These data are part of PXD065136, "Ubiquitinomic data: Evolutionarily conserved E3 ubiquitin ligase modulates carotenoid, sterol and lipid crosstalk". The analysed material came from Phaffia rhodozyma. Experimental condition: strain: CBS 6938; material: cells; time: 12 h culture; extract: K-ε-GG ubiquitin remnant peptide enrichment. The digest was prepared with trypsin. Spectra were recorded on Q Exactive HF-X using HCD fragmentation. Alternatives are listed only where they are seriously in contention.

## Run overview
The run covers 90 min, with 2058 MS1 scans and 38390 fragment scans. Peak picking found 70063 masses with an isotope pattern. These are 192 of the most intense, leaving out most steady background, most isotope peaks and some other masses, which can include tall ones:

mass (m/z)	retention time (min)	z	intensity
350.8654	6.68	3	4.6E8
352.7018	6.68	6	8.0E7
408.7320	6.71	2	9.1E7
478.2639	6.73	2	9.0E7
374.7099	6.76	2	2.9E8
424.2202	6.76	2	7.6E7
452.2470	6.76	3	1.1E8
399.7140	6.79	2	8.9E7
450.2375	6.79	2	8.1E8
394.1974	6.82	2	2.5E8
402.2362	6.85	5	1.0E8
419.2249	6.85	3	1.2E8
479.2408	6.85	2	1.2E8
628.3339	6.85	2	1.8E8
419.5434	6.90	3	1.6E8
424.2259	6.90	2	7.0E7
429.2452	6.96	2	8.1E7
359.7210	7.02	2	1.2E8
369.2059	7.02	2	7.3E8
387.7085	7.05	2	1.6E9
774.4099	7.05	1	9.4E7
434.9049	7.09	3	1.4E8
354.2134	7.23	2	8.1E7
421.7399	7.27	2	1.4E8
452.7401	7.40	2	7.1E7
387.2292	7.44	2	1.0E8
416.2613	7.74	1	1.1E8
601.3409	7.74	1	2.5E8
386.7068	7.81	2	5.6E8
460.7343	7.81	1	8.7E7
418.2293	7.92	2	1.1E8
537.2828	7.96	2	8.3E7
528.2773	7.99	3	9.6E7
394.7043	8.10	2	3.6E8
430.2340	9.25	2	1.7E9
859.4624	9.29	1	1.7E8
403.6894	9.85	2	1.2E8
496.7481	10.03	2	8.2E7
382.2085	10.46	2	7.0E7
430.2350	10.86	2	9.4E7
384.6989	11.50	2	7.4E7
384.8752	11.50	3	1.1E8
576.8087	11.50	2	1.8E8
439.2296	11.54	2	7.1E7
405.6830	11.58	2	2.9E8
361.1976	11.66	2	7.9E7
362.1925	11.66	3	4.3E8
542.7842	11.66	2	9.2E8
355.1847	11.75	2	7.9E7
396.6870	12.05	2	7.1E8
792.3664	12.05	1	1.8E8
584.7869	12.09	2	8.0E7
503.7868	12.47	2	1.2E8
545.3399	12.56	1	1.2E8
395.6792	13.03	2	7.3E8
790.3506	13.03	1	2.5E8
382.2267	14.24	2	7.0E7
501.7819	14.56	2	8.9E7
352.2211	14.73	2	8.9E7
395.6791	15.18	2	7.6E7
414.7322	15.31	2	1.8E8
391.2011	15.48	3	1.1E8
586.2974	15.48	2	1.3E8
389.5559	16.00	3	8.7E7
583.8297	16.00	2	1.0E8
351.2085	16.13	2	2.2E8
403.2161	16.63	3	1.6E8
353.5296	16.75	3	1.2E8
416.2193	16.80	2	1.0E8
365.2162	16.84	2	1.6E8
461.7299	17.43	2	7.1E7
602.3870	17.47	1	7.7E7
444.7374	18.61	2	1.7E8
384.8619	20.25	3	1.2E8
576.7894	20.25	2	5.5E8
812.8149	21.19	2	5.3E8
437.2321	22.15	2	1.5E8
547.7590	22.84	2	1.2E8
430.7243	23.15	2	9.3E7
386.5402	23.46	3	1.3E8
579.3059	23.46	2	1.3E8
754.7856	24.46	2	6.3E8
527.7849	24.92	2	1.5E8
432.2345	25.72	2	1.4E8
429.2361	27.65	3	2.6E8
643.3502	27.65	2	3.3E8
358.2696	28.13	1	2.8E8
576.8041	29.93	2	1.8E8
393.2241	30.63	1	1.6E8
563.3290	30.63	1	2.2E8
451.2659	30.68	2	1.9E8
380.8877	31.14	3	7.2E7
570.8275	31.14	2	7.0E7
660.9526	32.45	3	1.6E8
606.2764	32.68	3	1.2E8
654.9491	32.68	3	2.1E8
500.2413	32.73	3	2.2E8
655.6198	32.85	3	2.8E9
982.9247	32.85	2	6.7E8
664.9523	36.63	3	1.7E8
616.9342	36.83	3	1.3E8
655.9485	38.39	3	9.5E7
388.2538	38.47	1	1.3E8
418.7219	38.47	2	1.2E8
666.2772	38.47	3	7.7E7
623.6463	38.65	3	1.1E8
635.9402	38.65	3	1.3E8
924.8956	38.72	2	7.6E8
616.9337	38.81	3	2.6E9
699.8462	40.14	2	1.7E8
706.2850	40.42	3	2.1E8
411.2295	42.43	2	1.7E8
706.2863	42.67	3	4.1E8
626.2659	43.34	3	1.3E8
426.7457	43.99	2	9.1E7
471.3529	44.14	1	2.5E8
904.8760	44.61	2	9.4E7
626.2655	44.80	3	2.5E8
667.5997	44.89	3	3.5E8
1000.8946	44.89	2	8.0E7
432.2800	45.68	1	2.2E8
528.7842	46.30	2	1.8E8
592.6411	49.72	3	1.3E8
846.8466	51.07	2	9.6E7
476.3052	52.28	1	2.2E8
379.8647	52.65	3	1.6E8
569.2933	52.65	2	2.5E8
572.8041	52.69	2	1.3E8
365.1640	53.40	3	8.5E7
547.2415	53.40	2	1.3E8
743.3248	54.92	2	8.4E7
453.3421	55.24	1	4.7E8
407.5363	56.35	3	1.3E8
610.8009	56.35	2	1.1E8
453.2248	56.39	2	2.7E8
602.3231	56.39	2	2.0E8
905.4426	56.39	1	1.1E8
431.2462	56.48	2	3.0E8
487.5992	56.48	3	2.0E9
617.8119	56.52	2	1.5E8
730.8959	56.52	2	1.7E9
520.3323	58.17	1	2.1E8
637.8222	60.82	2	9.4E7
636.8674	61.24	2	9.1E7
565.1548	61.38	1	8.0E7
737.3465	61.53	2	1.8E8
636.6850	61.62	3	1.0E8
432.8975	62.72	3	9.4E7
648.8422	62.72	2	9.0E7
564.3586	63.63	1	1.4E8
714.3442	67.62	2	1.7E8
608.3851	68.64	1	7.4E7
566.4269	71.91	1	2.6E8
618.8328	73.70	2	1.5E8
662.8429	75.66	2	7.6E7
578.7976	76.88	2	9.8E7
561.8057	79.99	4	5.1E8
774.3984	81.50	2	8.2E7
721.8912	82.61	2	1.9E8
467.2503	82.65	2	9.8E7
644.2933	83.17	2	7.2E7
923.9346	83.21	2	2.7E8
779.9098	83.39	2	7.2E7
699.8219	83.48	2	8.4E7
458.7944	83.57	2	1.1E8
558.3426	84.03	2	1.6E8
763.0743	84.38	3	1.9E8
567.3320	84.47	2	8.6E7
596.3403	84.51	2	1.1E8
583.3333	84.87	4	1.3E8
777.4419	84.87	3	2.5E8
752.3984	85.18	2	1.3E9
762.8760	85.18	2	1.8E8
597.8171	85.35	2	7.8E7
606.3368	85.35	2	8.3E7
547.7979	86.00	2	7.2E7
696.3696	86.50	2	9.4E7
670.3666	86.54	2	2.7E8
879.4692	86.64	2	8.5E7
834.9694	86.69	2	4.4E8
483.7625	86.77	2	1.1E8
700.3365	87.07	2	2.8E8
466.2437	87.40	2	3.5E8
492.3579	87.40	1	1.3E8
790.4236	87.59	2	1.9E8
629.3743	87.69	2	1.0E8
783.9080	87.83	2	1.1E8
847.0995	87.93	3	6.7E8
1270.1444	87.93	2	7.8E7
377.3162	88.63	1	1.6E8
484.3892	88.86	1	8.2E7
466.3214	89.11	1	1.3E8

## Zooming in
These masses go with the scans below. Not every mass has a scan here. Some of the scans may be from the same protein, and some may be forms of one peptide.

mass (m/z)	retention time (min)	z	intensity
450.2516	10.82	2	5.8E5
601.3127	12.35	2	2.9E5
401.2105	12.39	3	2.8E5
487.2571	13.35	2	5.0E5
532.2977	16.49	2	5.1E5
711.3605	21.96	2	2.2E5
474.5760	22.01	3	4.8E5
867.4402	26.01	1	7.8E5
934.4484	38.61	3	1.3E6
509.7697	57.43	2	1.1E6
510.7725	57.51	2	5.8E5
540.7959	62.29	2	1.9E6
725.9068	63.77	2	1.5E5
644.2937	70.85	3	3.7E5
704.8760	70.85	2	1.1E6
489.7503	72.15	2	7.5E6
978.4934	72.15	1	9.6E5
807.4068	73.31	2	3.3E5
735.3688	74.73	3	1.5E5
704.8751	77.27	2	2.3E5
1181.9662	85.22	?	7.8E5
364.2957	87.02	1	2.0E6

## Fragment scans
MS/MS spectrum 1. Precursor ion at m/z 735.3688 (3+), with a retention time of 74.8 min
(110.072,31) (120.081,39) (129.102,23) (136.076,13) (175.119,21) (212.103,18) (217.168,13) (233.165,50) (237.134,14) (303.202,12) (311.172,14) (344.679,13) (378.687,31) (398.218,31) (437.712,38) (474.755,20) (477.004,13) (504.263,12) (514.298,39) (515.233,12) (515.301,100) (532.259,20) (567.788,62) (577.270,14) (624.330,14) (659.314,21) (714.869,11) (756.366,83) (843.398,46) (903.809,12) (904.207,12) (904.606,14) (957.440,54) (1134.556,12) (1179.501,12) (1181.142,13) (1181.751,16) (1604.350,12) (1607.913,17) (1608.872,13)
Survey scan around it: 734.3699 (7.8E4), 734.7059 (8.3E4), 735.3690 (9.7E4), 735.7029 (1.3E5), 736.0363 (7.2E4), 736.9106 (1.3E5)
Candidate peptides:
1. FIHVSHLNADLNSPSSFYR 90%
Labelled peaks:
(110.072,31) [imm H] (120.081,39) [imm F] (129.102,23) [unassigned] (136.076,13) [imm Y] (175.119,21) [y1] (212.103,18) [unassigned] (217.168,13) [unassigned] (233.165,50) [a2] (237.134,14) [int HV] (303.202,12) [unassigned] (311.172,14) [unassigned] (344.679,13) [unassigned] (378.687,31) [y6++] (398.218,31) [b3] (437.712,38) [unassigned] (474.755,20) [b8++] (477.004,13) [unassigned] (504.263,12) [unassigned] (514.298,39) [unassigned] (515.233,12) [unassigned] (515.301,100) [unassigned] (532.259,20) [unassigned] (567.788,62) [b10++] (577.270,14) [unassigned] (624.330,14) [b11++] (659.314,21) [y5] (714.869,11) [unassigned] (756.366,83) [y6] (843.398,46) [y7] (903.809,12) [unassigned] (904.207,12) [unassigned] (904.606,14) [unassigned] (957.440,54) [y8] (1134.556,12) [unassigned] (1179.501,12) [unassigned] (1181.142,13) [unassigned] (1181.751,16) [unassigned] (1604.350,12) [unassigned] (1607.913,17) [unassigned] (1608.872,13) [unassigned]

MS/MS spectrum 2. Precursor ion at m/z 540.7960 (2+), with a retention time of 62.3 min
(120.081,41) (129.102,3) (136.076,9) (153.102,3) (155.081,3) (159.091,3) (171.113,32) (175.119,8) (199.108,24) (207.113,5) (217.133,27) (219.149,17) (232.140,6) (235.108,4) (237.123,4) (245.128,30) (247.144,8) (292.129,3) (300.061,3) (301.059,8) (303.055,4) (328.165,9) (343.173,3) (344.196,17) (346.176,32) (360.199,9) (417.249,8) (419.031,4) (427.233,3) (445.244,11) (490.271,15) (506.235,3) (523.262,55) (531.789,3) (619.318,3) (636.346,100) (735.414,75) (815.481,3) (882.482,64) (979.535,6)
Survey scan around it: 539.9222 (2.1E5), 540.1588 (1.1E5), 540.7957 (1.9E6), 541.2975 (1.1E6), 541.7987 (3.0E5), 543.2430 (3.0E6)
Candidate peptides:
1. TPFVIYQGR 99%
Labelled peaks:
(120.081,41) [imm F] (129.102,3) [unassigned] (136.076,9) [imm Y] (153.102,3) [unassigned] (155.081,3) [unassigned] (159.091,3) [unassigned] (171.113,32) [a2] (175.119,8) [y1] (199.108,24) [b2] (207.113,5) [unassigned] (217.133,27) [int PF-CO] (219.149,17) [int FV-CO] (232.140,6) [y2] (235.108,4) [unassigned] (237.123,4) [unassigned] (245.128,30) [int PF] (247.144,8) [int FV] (292.129,3) [int YQ] (300.061,3) [unassigned] (301.059,8) [unassigned] (303.055,4) [unassigned] (328.165,9) [b3-H2O] (343.173,3) [y3-NH3] (344.196,17) [int PFV] (346.176,32) [b3] (360.199,9) [y3] (417.249,8) [a4] (419.031,4) [unassigned] (427.233,3) [b4-H2O] (445.244,11) [b4] (490.271,15) [y8++] (506.235,3) [y4-NH3] (523.262,55) [y4] (531.789,3) [p-H2O++] (619.318,3) [y5-NH3] (636.346,100) [y5] (735.414,75) [y6] (815.481,3) [unassigned] (882.482,64) [y7] (979.535,6) [y8]

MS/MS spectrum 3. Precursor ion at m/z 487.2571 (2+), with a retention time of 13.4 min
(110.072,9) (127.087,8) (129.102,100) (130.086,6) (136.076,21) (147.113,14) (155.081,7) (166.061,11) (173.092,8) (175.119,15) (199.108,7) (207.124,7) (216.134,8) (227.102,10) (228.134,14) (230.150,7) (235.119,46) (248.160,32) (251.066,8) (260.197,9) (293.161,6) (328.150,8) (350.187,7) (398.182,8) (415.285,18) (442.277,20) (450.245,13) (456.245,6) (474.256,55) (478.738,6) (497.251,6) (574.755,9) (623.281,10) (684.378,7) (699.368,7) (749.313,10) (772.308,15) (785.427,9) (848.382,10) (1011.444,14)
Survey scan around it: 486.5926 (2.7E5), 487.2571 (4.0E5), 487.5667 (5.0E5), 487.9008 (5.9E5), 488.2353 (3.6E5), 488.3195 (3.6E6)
Candidate peptides:
1. STTNQPLGR 85%
Labelled peaks:
(110.072,9) [unassigned] (127.087,8) [unassigned] (129.102,100) [unassigned] (130.086,6) [unassigned] (136.076,21) [unassigned] (147.113,14) [unassigned] (155.081,7) [unassigned] (166.061,11) [unassigned] (173.092,8) [unassigned] (175.119,15) [y1] (199.108,7) [unassigned] (207.124,7) [unassigned] (216.134,8) [unassigned] (227.102,10) [unassigned] (228.134,14) [unassigned] (230.150,7) [unassigned] (235.119,46) [unassigned] (248.160,32) [unassigned] (251.066,8) [unassigned] (260.197,9) [unassigned] (293.161,6) [unassigned] (328.150,8) [unassigned] (350.187,7) [unassigned] (398.182,8) [unassigned] (415.285,18) [unassigned] (442.277,20) [y4] (450.245,13) [unassigned] (456.245,6) [unassigned] (474.256,55) [unassigned] (478.738,6) [p-NH3++] (497.251,6) [unassigned] (574.755,9) [unassigned] (623.281,10) [unassigned] (684.378,7) [y6] (699.368,7) [unassigned] (749.313,10) [unassigned] (772.308,15) [unassigned] (785.427,9) [y7] (848.382,10) [unassigned] (1011.444,14) [unassigned]
Another precursor seems to contribute: SKPHYVC(cam)DPETK (3+, m/z 487.57): y1 147.113, b2 216.134, y2 248.160, b4 450.245, y4 474.256, y6 749.313, y7 848.382, y8 1011.444

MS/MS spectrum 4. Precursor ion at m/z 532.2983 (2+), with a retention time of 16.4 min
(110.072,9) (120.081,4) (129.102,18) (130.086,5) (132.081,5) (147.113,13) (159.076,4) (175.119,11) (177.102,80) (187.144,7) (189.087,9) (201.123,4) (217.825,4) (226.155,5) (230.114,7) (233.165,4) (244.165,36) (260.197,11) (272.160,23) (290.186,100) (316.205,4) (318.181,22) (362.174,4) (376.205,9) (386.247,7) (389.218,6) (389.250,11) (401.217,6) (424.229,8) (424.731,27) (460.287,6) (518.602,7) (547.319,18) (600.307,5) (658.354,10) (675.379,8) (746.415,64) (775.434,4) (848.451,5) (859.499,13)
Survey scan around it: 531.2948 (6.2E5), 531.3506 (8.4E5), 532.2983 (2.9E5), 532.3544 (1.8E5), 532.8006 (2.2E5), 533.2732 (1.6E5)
Candidate peptides: unidentified

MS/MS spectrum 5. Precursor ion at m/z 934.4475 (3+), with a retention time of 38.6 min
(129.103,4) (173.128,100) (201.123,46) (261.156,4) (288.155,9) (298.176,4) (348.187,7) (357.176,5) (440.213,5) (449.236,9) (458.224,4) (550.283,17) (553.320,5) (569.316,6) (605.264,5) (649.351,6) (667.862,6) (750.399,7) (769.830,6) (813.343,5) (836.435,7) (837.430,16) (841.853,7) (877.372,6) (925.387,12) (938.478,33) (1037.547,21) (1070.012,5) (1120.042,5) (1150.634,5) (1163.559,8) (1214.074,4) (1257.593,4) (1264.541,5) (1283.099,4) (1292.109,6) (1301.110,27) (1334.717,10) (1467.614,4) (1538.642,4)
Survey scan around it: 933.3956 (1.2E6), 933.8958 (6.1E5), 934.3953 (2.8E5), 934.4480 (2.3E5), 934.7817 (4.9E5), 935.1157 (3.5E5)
Candidate peptides:
1. TVSSTSTSSSGHSSSSPSIVTSTVTTSNK 99%
Labelled peaks:
(129.103,4) [y1-H2O] (173.128,100) [a2] (201.123,46) [b2] (261.156,4) [y2] (288.155,9) [b3] (298.176,4) [int PSI] (348.187,7) [y3] (357.176,5) [b4-H2O] (440.213,5) [unassigned] (449.236,9) [y4] (458.224,4) [b5-H2O] (550.283,17) [y5] (553.320,5) [unassigned] (569.316,6) [unassigned] (605.264,5) [unassigned] (649.351,6) [y6] (667.862,6) [y13++] (750.399,7) [y7] (769.830,6) [unassigned] (813.343,5) [unassigned] (836.435,7) [unassigned] (837.430,16) [y8] (841.853,7) [unassigned] (877.372,6) [unassigned] (925.387,12) [unassigned] (938.478,33) [y9] (1037.547,21) [y10] (1070.012,5) [unassigned] (1120.042,5) [y23++] (1150.634,5) [y11] (1163.559,8) [y24++] (1214.074,4) [y25++] (1257.593,4) [y26++] (1264.541,5) [unassigned] (1283.099,4) [unassigned] (1292.109,6) [y27-H2O++] (1301.110,27) [y27++] (1334.717,10) [y13] (1467.614,4) [b16] (1538.642,4) [unassigned]

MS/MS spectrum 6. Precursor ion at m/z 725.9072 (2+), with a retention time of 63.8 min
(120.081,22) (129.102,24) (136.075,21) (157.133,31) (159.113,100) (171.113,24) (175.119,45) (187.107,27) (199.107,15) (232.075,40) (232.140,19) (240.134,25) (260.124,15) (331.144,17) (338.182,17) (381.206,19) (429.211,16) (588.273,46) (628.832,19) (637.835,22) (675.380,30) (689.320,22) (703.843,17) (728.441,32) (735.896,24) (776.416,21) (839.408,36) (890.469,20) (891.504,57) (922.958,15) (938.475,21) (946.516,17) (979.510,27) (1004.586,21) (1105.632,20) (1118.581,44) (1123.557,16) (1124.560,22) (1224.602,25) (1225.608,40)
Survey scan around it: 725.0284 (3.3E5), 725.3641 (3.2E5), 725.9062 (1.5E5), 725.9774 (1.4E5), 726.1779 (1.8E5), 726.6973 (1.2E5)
Candidate peptides: no peptide assigned

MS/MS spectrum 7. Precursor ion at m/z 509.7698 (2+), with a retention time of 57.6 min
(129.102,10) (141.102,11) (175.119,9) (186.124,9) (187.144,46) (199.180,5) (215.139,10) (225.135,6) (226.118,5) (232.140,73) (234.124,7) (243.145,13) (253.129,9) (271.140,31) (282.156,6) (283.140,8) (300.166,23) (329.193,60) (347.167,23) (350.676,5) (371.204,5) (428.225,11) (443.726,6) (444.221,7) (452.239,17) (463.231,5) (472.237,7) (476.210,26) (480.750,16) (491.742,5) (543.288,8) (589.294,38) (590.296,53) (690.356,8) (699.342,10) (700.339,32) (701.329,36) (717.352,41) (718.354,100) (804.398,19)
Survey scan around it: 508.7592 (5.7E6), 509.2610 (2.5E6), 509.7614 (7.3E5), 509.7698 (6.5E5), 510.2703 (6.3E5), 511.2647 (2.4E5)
Candidate peptides:
1. TLNFVDPGR 99%
Labelled peaks:
(129.102,10) [unassigned] (141.102,11) [unassigned] (175.119,9) [y1] (186.124,9) [unassigned] (187.144,46) [a2] (199.180,5) [unassigned] (215.139,10) [b2] (225.135,6) [unassigned] (226.118,5) [unassigned] (232.140,73) [y2] (234.124,7) [unassigned] (243.145,13) [unassigned] (253.129,9) [unassigned] (271.140,31) [unassigned] (282.156,6) [unassigned] (283.140,8) [unassigned] (300.166,23) [unassigned] (329.193,60) [y3] (347.167,23) [unassigned] (350.676,5) [unassigned] (371.204,5) [unassigned] (428.225,11) [unassigned] (443.726,6) [unassigned] (444.221,7) [y4] (452.239,17) [unassigned] (463.231,5) [unassigned] (472.237,7) [unassigned] (476.210,26) [unassigned] (480.750,16) [unassigned] (491.742,5) [unassigned] (543.288,8) [y5] (589.294,38) [unassigned] (590.296,53) [unassigned] (690.356,8) [unassigned] (699.342,10) [unassigned] (700.339,32) [unassigned] (701.329,36) [unassigned] (717.352,41) [unassigned] (718.354,100) [unassigned] (804.398,19) [y7]

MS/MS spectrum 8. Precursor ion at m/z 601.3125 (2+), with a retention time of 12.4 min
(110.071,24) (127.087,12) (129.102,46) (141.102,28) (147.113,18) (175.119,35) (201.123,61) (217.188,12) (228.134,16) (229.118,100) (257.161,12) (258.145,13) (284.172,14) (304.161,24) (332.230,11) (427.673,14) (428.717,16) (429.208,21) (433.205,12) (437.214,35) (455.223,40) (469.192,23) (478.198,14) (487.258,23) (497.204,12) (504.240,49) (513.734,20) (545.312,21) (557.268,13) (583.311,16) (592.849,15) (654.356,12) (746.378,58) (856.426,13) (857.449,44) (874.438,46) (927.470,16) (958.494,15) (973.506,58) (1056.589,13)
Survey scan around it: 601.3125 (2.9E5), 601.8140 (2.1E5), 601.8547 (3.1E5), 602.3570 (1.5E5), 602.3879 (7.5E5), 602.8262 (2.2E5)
Candidate peptides:
1. VEVQK(gg)AEER 99%
Labelled peaks:
(110.071,24) [unassigned] (127.087,12) [unassigned] (129.102,46) [unassigned] (141.102,28) [unassigned] (147.113,18) [unassigned] (175.119,35) [y1] (201.123,61) [a2] (217.188,12) [unassigned] (228.134,16) [int VQ] (229.118,100) [b2] (257.161,12) [unassigned] (258.145,13) [unassigned] (284.172,14) [unassigned] (304.161,24) [y2] (332.230,11) [unassigned] (427.673,14) [unassigned] (428.717,16) [y6-H2O++] (429.208,21) [y6-NH3++] (433.205,12) [y3] (437.214,35) [unassigned] (455.223,40) [unassigned] (469.192,23) [unassigned] (478.198,14) [unassigned] (487.258,23) [y7++] (497.204,12) [unassigned] (504.240,49) [y4] (513.734,20) [unassigned] (545.312,21) [unassigned] (557.268,13) [unassigned] (583.311,16) [unassigned] (592.849,15) [unassigned] (654.356,12) [unassigned] (746.378,58) [y5] (856.426,13) [y6-H2O] (857.449,44) [unassigned] (874.438,46) [y6] (927.470,16) [unassigned] (958.494,15) [unassigned] (973.506,58) [y7] (1056.589,13) [unassigned]

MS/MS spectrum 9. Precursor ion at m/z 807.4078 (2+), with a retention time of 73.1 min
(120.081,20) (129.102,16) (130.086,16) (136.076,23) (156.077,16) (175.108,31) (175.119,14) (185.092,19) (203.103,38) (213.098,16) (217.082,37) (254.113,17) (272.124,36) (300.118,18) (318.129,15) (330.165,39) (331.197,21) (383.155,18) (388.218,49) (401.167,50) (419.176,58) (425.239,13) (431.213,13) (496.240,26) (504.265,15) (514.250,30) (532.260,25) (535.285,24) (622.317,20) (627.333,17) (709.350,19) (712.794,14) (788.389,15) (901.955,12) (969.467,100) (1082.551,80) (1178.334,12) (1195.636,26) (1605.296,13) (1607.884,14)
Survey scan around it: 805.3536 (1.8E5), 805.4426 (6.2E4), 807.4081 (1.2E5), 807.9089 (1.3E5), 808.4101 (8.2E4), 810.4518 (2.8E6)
Candidate peptides:
1. TTSEILYPSSFGPSK 99%
Labelled peaks:
(120.081,20) [imm F] (129.102,16) [y1-H2O] (130.086,16) [y1-NH3] (136.076,23) [imm Y] (156.077,16) [unassigned] (175.108,31) [a2] (175.119,14) [unassigned] (185.092,19) [b2-H2O] (203.103,38) [b2] (213.098,16) [unassigned] (217.082,37) [int SE] (254.113,17) [unassigned] (272.124,36) [b3-H2O] (300.118,18) [int TSE-H2O] (318.129,15) [int TSE] (330.165,39) [int SEI] (331.197,21) [y3] (383.155,18) [unassigned] (388.218,49) [y4] (401.167,50) [b4-H2O] (419.176,58) [b4] (425.239,13) [unassigned] (431.213,13) [int TSEI] (496.240,26) [unassigned] (504.265,15) [a5] (514.250,30) [b5-H2O] (532.260,25) [b5] (535.285,24) [y5] (622.317,20) [y6] (627.333,17) [b6-H2O] (709.350,19) [y7] (712.794,14) [unassigned] (788.389,15) [y8-H2O] (901.955,12) [unassigned] (969.467,100) [y9] (1082.551,80) [y10] (1178.334,12) [unassigned] (1195.636,26) [y11] (1605.296,13) [unassigned] (1607.884,14) [unassigned]

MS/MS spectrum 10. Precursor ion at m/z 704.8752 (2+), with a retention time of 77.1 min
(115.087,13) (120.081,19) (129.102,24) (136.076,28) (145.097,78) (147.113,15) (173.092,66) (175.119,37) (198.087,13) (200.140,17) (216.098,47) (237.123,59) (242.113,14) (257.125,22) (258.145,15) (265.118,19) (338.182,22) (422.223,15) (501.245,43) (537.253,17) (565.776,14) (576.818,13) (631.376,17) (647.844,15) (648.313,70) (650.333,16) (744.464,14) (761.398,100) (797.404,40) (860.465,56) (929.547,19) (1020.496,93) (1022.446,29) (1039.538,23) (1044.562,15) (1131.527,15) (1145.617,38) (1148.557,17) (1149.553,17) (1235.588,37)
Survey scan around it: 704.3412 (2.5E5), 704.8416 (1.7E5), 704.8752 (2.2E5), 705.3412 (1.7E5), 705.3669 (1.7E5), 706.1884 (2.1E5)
Candidate peptides:
1. TYTNGQLLETIR 99%
Labelled peaks:
(115.087,13) [unassigned] (120.081,19) [unassigned] (129.102,24) [unassigned] (136.076,28) [imm Y] (145.097,78) [unassigned] (147.113,15) [unassigned] (173.092,66) [unassigned] (175.119,37) [y1] (198.087,13) [unassigned] (200.140,17) [unassigned] (216.098,47) [unassigned] (237.123,59) [a2] (242.113,14) [unassigned] (257.125,22) [unassigned] (258.145,15) [unassigned] (265.118,19) [b2] (338.182,22) [unassigned] (422.223,15) [unassigned] (501.245,43) [unassigned] (537.253,17) [unassigned] (565.776,14) [unassigned] (576.818,13) [unassigned] (631.376,17) [y5] (647.844,15) [unassigned] (648.313,70) [unassigned] (650.333,16) [unassigned] (744.464,14) [y6] (761.398,100) [unassigned] (797.404,40) [unassigned] (860.465,56) [unassigned] (929.547,19) [y8] (1020.496,93) [b9] (1022.446,29) [unassigned] (1039.538,23) [unassigned] (1044.562,15) [unassigned] (1131.527,15) [unassigned] (1145.617,38) [unassigned] (1148.557,17) [unassigned] (1149.553,17) [unassigned] (1235.588,37) [unassigned]
Another precursor seems to contribute: TASQC(cam)VLFYYR (2+, m/z 704.34): b2 173.092, y2 338.182, y3 501.245, y4 648.313, y5 761.398, y6 860.465, y8 1148.557, y9 1235.588

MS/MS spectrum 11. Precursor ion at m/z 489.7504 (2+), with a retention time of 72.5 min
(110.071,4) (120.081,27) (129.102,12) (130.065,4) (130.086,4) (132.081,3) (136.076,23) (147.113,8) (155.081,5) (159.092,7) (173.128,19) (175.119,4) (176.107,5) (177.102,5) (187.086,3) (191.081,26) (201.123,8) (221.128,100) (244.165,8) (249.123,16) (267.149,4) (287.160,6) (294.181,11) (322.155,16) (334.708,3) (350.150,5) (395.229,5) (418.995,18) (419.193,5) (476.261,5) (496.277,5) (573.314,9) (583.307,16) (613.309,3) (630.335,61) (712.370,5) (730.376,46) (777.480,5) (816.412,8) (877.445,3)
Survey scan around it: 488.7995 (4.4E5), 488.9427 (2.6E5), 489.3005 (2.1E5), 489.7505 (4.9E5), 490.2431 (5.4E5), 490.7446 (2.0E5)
Candidate peptides:
1. TFFSTTFK 99%
Labelled peaks:
(110.071,4) [unassigned] (120.081,27) [imm F] (129.102,12) [y1-H2O] (130.065,4) [unassigned] (130.086,4) [y1-NH3] (132.081,3) [unassigned] (136.076,23) [unassigned] (147.113,8) [y1] (155.081,5) [unassigned] (159.092,7) [unassigned] (173.128,19) [unassigned] (175.119,4) [unassigned] (176.107,5) [unassigned] (177.102,5) [unassigned] (187.086,3) [unassigned] (191.081,26) [unassigned] (201.123,8) [unassigned] (221.128,100) [a2] (244.165,8) [unassigned] (249.123,16) [b2] (267.149,4) [unassigned] (287.160,6) [unassigned] (294.181,11) [y2] (322.155,16) [unassigned] (334.708,3) [unassigned] (350.150,5) [unassigned] (395.229,5) [y3] (418.995,18) [unassigned] (419.193,5) [unassigned] (476.261,5) [unassigned] (496.277,5) [y4] (573.314,9) [unassigned] (583.307,16) [y5] (613.309,3) [unassigned] (630.335,61) [unassigned] (712.370,5) [y6-H2O] (730.376,46) [y6] (777.480,5) [unassigned] (816.412,8) [unassigned] (877.445,3) [y7]

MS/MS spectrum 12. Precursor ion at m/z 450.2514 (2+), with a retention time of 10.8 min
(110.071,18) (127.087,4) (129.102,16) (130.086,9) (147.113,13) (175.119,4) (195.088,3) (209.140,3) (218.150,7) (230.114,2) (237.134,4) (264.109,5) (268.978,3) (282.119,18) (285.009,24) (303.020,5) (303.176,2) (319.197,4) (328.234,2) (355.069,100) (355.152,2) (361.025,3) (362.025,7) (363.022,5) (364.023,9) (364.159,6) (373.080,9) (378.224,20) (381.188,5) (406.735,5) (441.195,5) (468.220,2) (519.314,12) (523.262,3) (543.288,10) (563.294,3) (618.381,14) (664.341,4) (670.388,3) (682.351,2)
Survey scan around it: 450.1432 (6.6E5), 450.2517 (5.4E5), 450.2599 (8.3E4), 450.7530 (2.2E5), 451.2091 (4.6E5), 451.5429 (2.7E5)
Candidate peptides:
1. SGHVSLTAK 99%
Labelled peaks:
(110.071,18) [imm H] (127.087,4) [unassigned] (129.102,16) [y1-H2O] (130.086,9) [y1-NH3] (147.113,13) [y1] (175.119,4) [unassigned] (195.088,3) [unassigned] (209.140,3) [unassigned] (218.150,7) [y2] (230.114,2) [unassigned] (237.134,4) [unassigned] (264.109,5) [b3-H2O] (268.978,3) [unassigned] (282.119,18) [b3] (285.009,24) [unassigned] (303.020,5) [unassigned] (303.176,2) [unassigned] (319.197,4) [y3] (328.234,2) [unassigned] (355.069,100) [unassigned] (355.152,2) [unassigned] (361.025,3) [unassigned] (362.025,7) [unassigned] (363.022,5) [unassigned] (364.023,9) [unassigned] (364.159,6) [unassigned] (373.080,9) [unassigned] (378.224,20) [y7++] (381.188,5) [b4] (406.735,5) [y8++] (441.195,5) [unassigned] (468.220,2) [b5] (519.314,12) [y5] (523.262,3) [unassigned] (543.288,10) [unassigned] (563.294,3) [b6-H2O] (618.381,14) [y6] (664.341,4) [b7-H2O] (670.388,3) [unassigned] (682.351,2) [b7]

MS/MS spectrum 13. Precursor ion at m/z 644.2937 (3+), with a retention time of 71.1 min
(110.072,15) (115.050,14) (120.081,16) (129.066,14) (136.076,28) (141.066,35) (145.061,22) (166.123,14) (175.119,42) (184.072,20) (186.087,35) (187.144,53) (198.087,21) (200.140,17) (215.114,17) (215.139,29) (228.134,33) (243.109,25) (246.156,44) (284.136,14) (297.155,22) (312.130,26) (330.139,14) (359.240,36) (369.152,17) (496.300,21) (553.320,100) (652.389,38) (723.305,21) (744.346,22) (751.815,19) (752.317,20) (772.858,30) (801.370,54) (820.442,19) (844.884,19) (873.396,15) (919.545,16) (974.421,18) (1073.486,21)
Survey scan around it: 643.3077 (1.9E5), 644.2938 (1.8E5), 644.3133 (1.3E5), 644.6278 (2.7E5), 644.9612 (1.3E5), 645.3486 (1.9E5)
Candidate peptides: unidentified

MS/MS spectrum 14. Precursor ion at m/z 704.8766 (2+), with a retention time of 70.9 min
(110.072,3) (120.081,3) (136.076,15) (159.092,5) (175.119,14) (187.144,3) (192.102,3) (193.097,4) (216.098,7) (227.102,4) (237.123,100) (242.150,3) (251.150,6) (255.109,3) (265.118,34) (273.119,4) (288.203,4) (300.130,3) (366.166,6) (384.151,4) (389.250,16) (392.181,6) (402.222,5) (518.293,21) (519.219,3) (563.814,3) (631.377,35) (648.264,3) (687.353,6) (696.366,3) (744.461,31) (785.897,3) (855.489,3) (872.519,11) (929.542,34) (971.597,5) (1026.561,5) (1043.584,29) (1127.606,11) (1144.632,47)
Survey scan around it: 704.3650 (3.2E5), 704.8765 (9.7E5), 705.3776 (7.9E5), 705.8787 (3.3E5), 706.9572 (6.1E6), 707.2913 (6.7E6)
Same precursor as scan 10, but 6 min earlier. Recurring here: scan 10's b2, y1, y5, y6 and y8.
Candidate peptides:
1. TYTNGQLLETIR 99%
Labelled peaks:
(110.072,3) [unassigned] (120.081,3) [unassigned] (136.076,15) [imm Y] (159.092,5) [unassigned] (175.119,14) [y1] (187.144,3) [unassigned] (192.102,3) [unassigned] (193.097,4) [unassigned] (216.098,7) [int TN] (227.102,4) [unassigned] (237.123,100) [a2] (242.150,3) [int QL] (251.150,6) [unassigned] (255.109,3) [int TNG-H2O] (265.118,34) [b2] (273.119,4) [int TNG] (288.203,4) [y2] (300.130,3) [int NGQ] (366.166,6) [b3] (384.151,4) [unassigned] (389.250,16) [y3] (392.181,6) [unassigned] (402.222,5) [unassigned] (518.293,21) [y4] (519.219,3) [b5-H2O] (563.814,3) [y10-H2O++] (631.377,35) [y5] (648.264,3) [b6-NH3] (687.353,6) [unassigned] (696.366,3) [p-NH3++] (744.461,31) [y6] (785.897,3) [unassigned] (855.489,3) [y7-NH3] (872.519,11) [y7] (929.542,34) [y8] (971.597,5) [unassigned] (1026.561,5) [y9-NH3] (1043.584,29) [y9] (1127.606,11) [y10-NH3] (1144.632,47) [y10]

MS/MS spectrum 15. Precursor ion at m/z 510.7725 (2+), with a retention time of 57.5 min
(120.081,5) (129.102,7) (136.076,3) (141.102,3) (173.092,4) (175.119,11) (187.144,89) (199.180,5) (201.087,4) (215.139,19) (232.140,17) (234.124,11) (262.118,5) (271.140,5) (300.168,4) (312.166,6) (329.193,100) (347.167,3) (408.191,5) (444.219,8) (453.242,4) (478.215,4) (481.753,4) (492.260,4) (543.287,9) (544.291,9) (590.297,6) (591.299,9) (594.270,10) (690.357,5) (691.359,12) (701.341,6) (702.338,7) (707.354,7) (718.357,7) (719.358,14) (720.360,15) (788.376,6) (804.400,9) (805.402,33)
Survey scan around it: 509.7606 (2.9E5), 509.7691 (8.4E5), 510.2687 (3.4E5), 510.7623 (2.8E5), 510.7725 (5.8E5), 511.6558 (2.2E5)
Candidate peptides:
1. TLNFVDPGR selected as M+2 99%
Labelled peaks:
(120.081,5) [imm F] (129.102,7) [unassigned] (136.076,3) [unassigned] (141.102,3) [unassigned] (173.092,4) [unassigned] (175.119,11) [y1] (187.144,89) [a2] (199.180,5) [unassigned] (201.087,4) [unassigned] (215.139,19) [b2] (232.140,17) [y2] (234.124,11) [int NF-CO] (262.118,5) [int NF] (271.140,5) [unassigned] (300.168,4) [unassigned] (312.166,6) [y3-NH3] (329.193,100) [y3] (347.167,3) [unassigned] (408.191,5) [unassigned] (444.219,8) [y4] (453.242,4) [unassigned] (478.215,4) [unassigned] (481.753,4) [unassigned] (492.260,4) [unassigned] (543.287,9) [y5] (544.291,9) [y5 isotope] (590.297,6) [unassigned] (591.299,9) [unassigned] (594.270,10) [unassigned] (690.357,5) [unassigned] (691.359,12) [unassigned] (701.341,6) [unassigned] (702.338,7) [unassigned] (707.354,7) [unassigned] (718.357,7) [unassigned] (719.358,14) [unassigned] (720.360,15) [unassigned] (788.376,6) [unassigned] (804.400,9) [y7] (805.402,33) [y7 isotope]

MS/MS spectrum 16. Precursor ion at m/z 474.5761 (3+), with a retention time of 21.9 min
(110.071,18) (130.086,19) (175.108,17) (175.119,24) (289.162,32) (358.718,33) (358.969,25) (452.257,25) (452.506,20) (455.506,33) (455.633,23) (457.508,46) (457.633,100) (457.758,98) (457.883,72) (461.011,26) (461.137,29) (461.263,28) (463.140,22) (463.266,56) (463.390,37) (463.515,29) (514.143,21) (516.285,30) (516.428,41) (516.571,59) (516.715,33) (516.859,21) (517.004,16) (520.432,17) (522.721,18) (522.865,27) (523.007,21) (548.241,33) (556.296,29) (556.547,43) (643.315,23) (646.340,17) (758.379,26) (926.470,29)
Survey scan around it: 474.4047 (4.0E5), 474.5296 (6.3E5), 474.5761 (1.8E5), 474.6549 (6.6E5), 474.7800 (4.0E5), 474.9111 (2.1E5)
Candidate peptides:
1. TTGVHPAPLGSDNR 90%
Labelled peaks:
(110.071,18) [imm H] (130.086,19) [unassigned] (175.108,17) [a2] (175.119,24) [y1] (289.162,32) [y2] (358.718,33) [unassigned] (358.969,25) [unassigned] (452.257,25) [unassigned] (452.506,20) [unassigned] (455.506,33) [unassigned] (455.633,23) [unassigned] (457.508,46) [unassigned] (457.633,100) [unassigned] (457.758,98) [unassigned] (457.883,72) [unassigned] (461.011,26) [unassigned] (461.137,29) [unassigned] (461.263,28) [unassigned] (463.140,22) [unassigned] (463.266,56) [unassigned] (463.390,37) [unassigned] (463.515,29) [unassigned] (514.143,21) [unassigned] (516.285,30) [unassigned] (516.428,41) [unassigned] (516.571,59) [unassigned] (516.715,33) [unassigned] (516.859,21) [unassigned] (517.004,16) [unassigned] (520.432,17) [unassigned] (522.721,18) [unassigned] (522.865,27) [unassigned] (523.007,21) [unassigned] (548.241,33) [y5] (556.296,29) [unassigned] (556.547,43) [unassigned] (643.315,23) [y6-H2O] (646.340,17) [unassigned] (758.379,26) [y7] (926.470,29) [y9]

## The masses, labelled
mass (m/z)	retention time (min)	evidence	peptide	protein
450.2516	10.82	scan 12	SGHVSLTAK	Zinc finger, CCCH-type (A0A0F7SL18)
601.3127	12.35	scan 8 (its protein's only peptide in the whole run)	VEVQK(gg)AEER	Uncharacterized membrane protein, predicted efflux pump (A0A0F7SM64) (rests on one peptide)
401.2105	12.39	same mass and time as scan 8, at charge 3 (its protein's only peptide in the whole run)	VEVQK(gg)AEER	Uncharacterized membrane protein, predicted efflux pump (A0A0F7SM64) (rests on one peptide)
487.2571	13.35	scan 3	STTNQPLGR	Zinc finger, CCCH-type (A0A0F7SL18)
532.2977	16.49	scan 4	no label	-
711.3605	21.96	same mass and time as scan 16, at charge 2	TTGVHPAPLGSDNR	CAF120 (A0A0F7SVV3)
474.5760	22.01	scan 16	TTGVHPAPLGSDNR	CAF120 (A0A0F7SVV3)
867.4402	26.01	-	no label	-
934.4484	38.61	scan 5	TVSSTSTSSSGHSSSSPSIVTSTVTTSNK	Zinc finger, CCCH-type (A0A0F7SL18)
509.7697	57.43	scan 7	TLNFVDPGR	RNA 3'-terminal phosphate cyclase (A0A0F7SQ43)
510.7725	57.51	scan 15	TLNFVDPGR selected as M+2	RNA 3'-terminal phosphate cyclase (A0A0F7SQ43)
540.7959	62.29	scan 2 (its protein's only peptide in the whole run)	TPFVIYQGR	Aryl-alcohol dehydrogenase (A0A0F7SNS6) (rests on one peptide)
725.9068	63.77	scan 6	no label	-
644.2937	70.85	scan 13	no label	-
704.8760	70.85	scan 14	TYTNGQLLETIR	NADH:ubiquinone oxidoreductase, NDUFA9/39kDa subunit (A0A0F7SUH9)
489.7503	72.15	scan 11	TFFSTTFK	RNA 3'-terminal phosphate cyclase (A0A0F7SQ43)
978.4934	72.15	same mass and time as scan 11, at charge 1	TFFSTTFK	RNA 3'-terminal phosphate cyclase (A0A0F7SQ43)
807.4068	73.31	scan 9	TTSEILYPSSFGPSK	CAF120 (A0A0F7SVV3)
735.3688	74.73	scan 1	FIHVSHLNADLNSPSSFYR	NADH:ubiquinone oxidoreductase, NDUFA9/39kDa subunit (A0A0F7SUH9)
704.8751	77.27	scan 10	TYTNGQLLETIR	NADH:ubiquinone oxidoreductase, NDUFA9/39kDa subunit (A0A0F7SUH9)
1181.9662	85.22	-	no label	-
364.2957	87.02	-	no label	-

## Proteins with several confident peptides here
- Scans 1, 10 and 14: 2 peptides of NADH:ubiquinone oxidoreductase, NDUFA9/39kDa subunit (A0A0F7SUH9, Phaffia rhodozyma). These scans cover residues 165-183 and 268-279 of its 397 residues.
- Scans 3, 5 and 12: 3 peptides of Zinc finger, CCCH-type (A0A0F7SL18, Phaffia rhodozyma). These scans cover residues 239-267, 409-417 and 448-456 of its 589 residues.
- Scans 7, 11 and 15: 2 peptides of RNA 3'-terminal phosphate cyclase (A0A0F7SQ43, Phaffia rhodozyma). These scans cover residues 179-187 and 330-337 of its 390 residues.
- Scans 9 and 16: 2 peptides of CAF120 (A0A0F7SVV3, Phaffia rhodozyma). These scans cover residues 319-332 and 1123-1137 of its 1657 residues.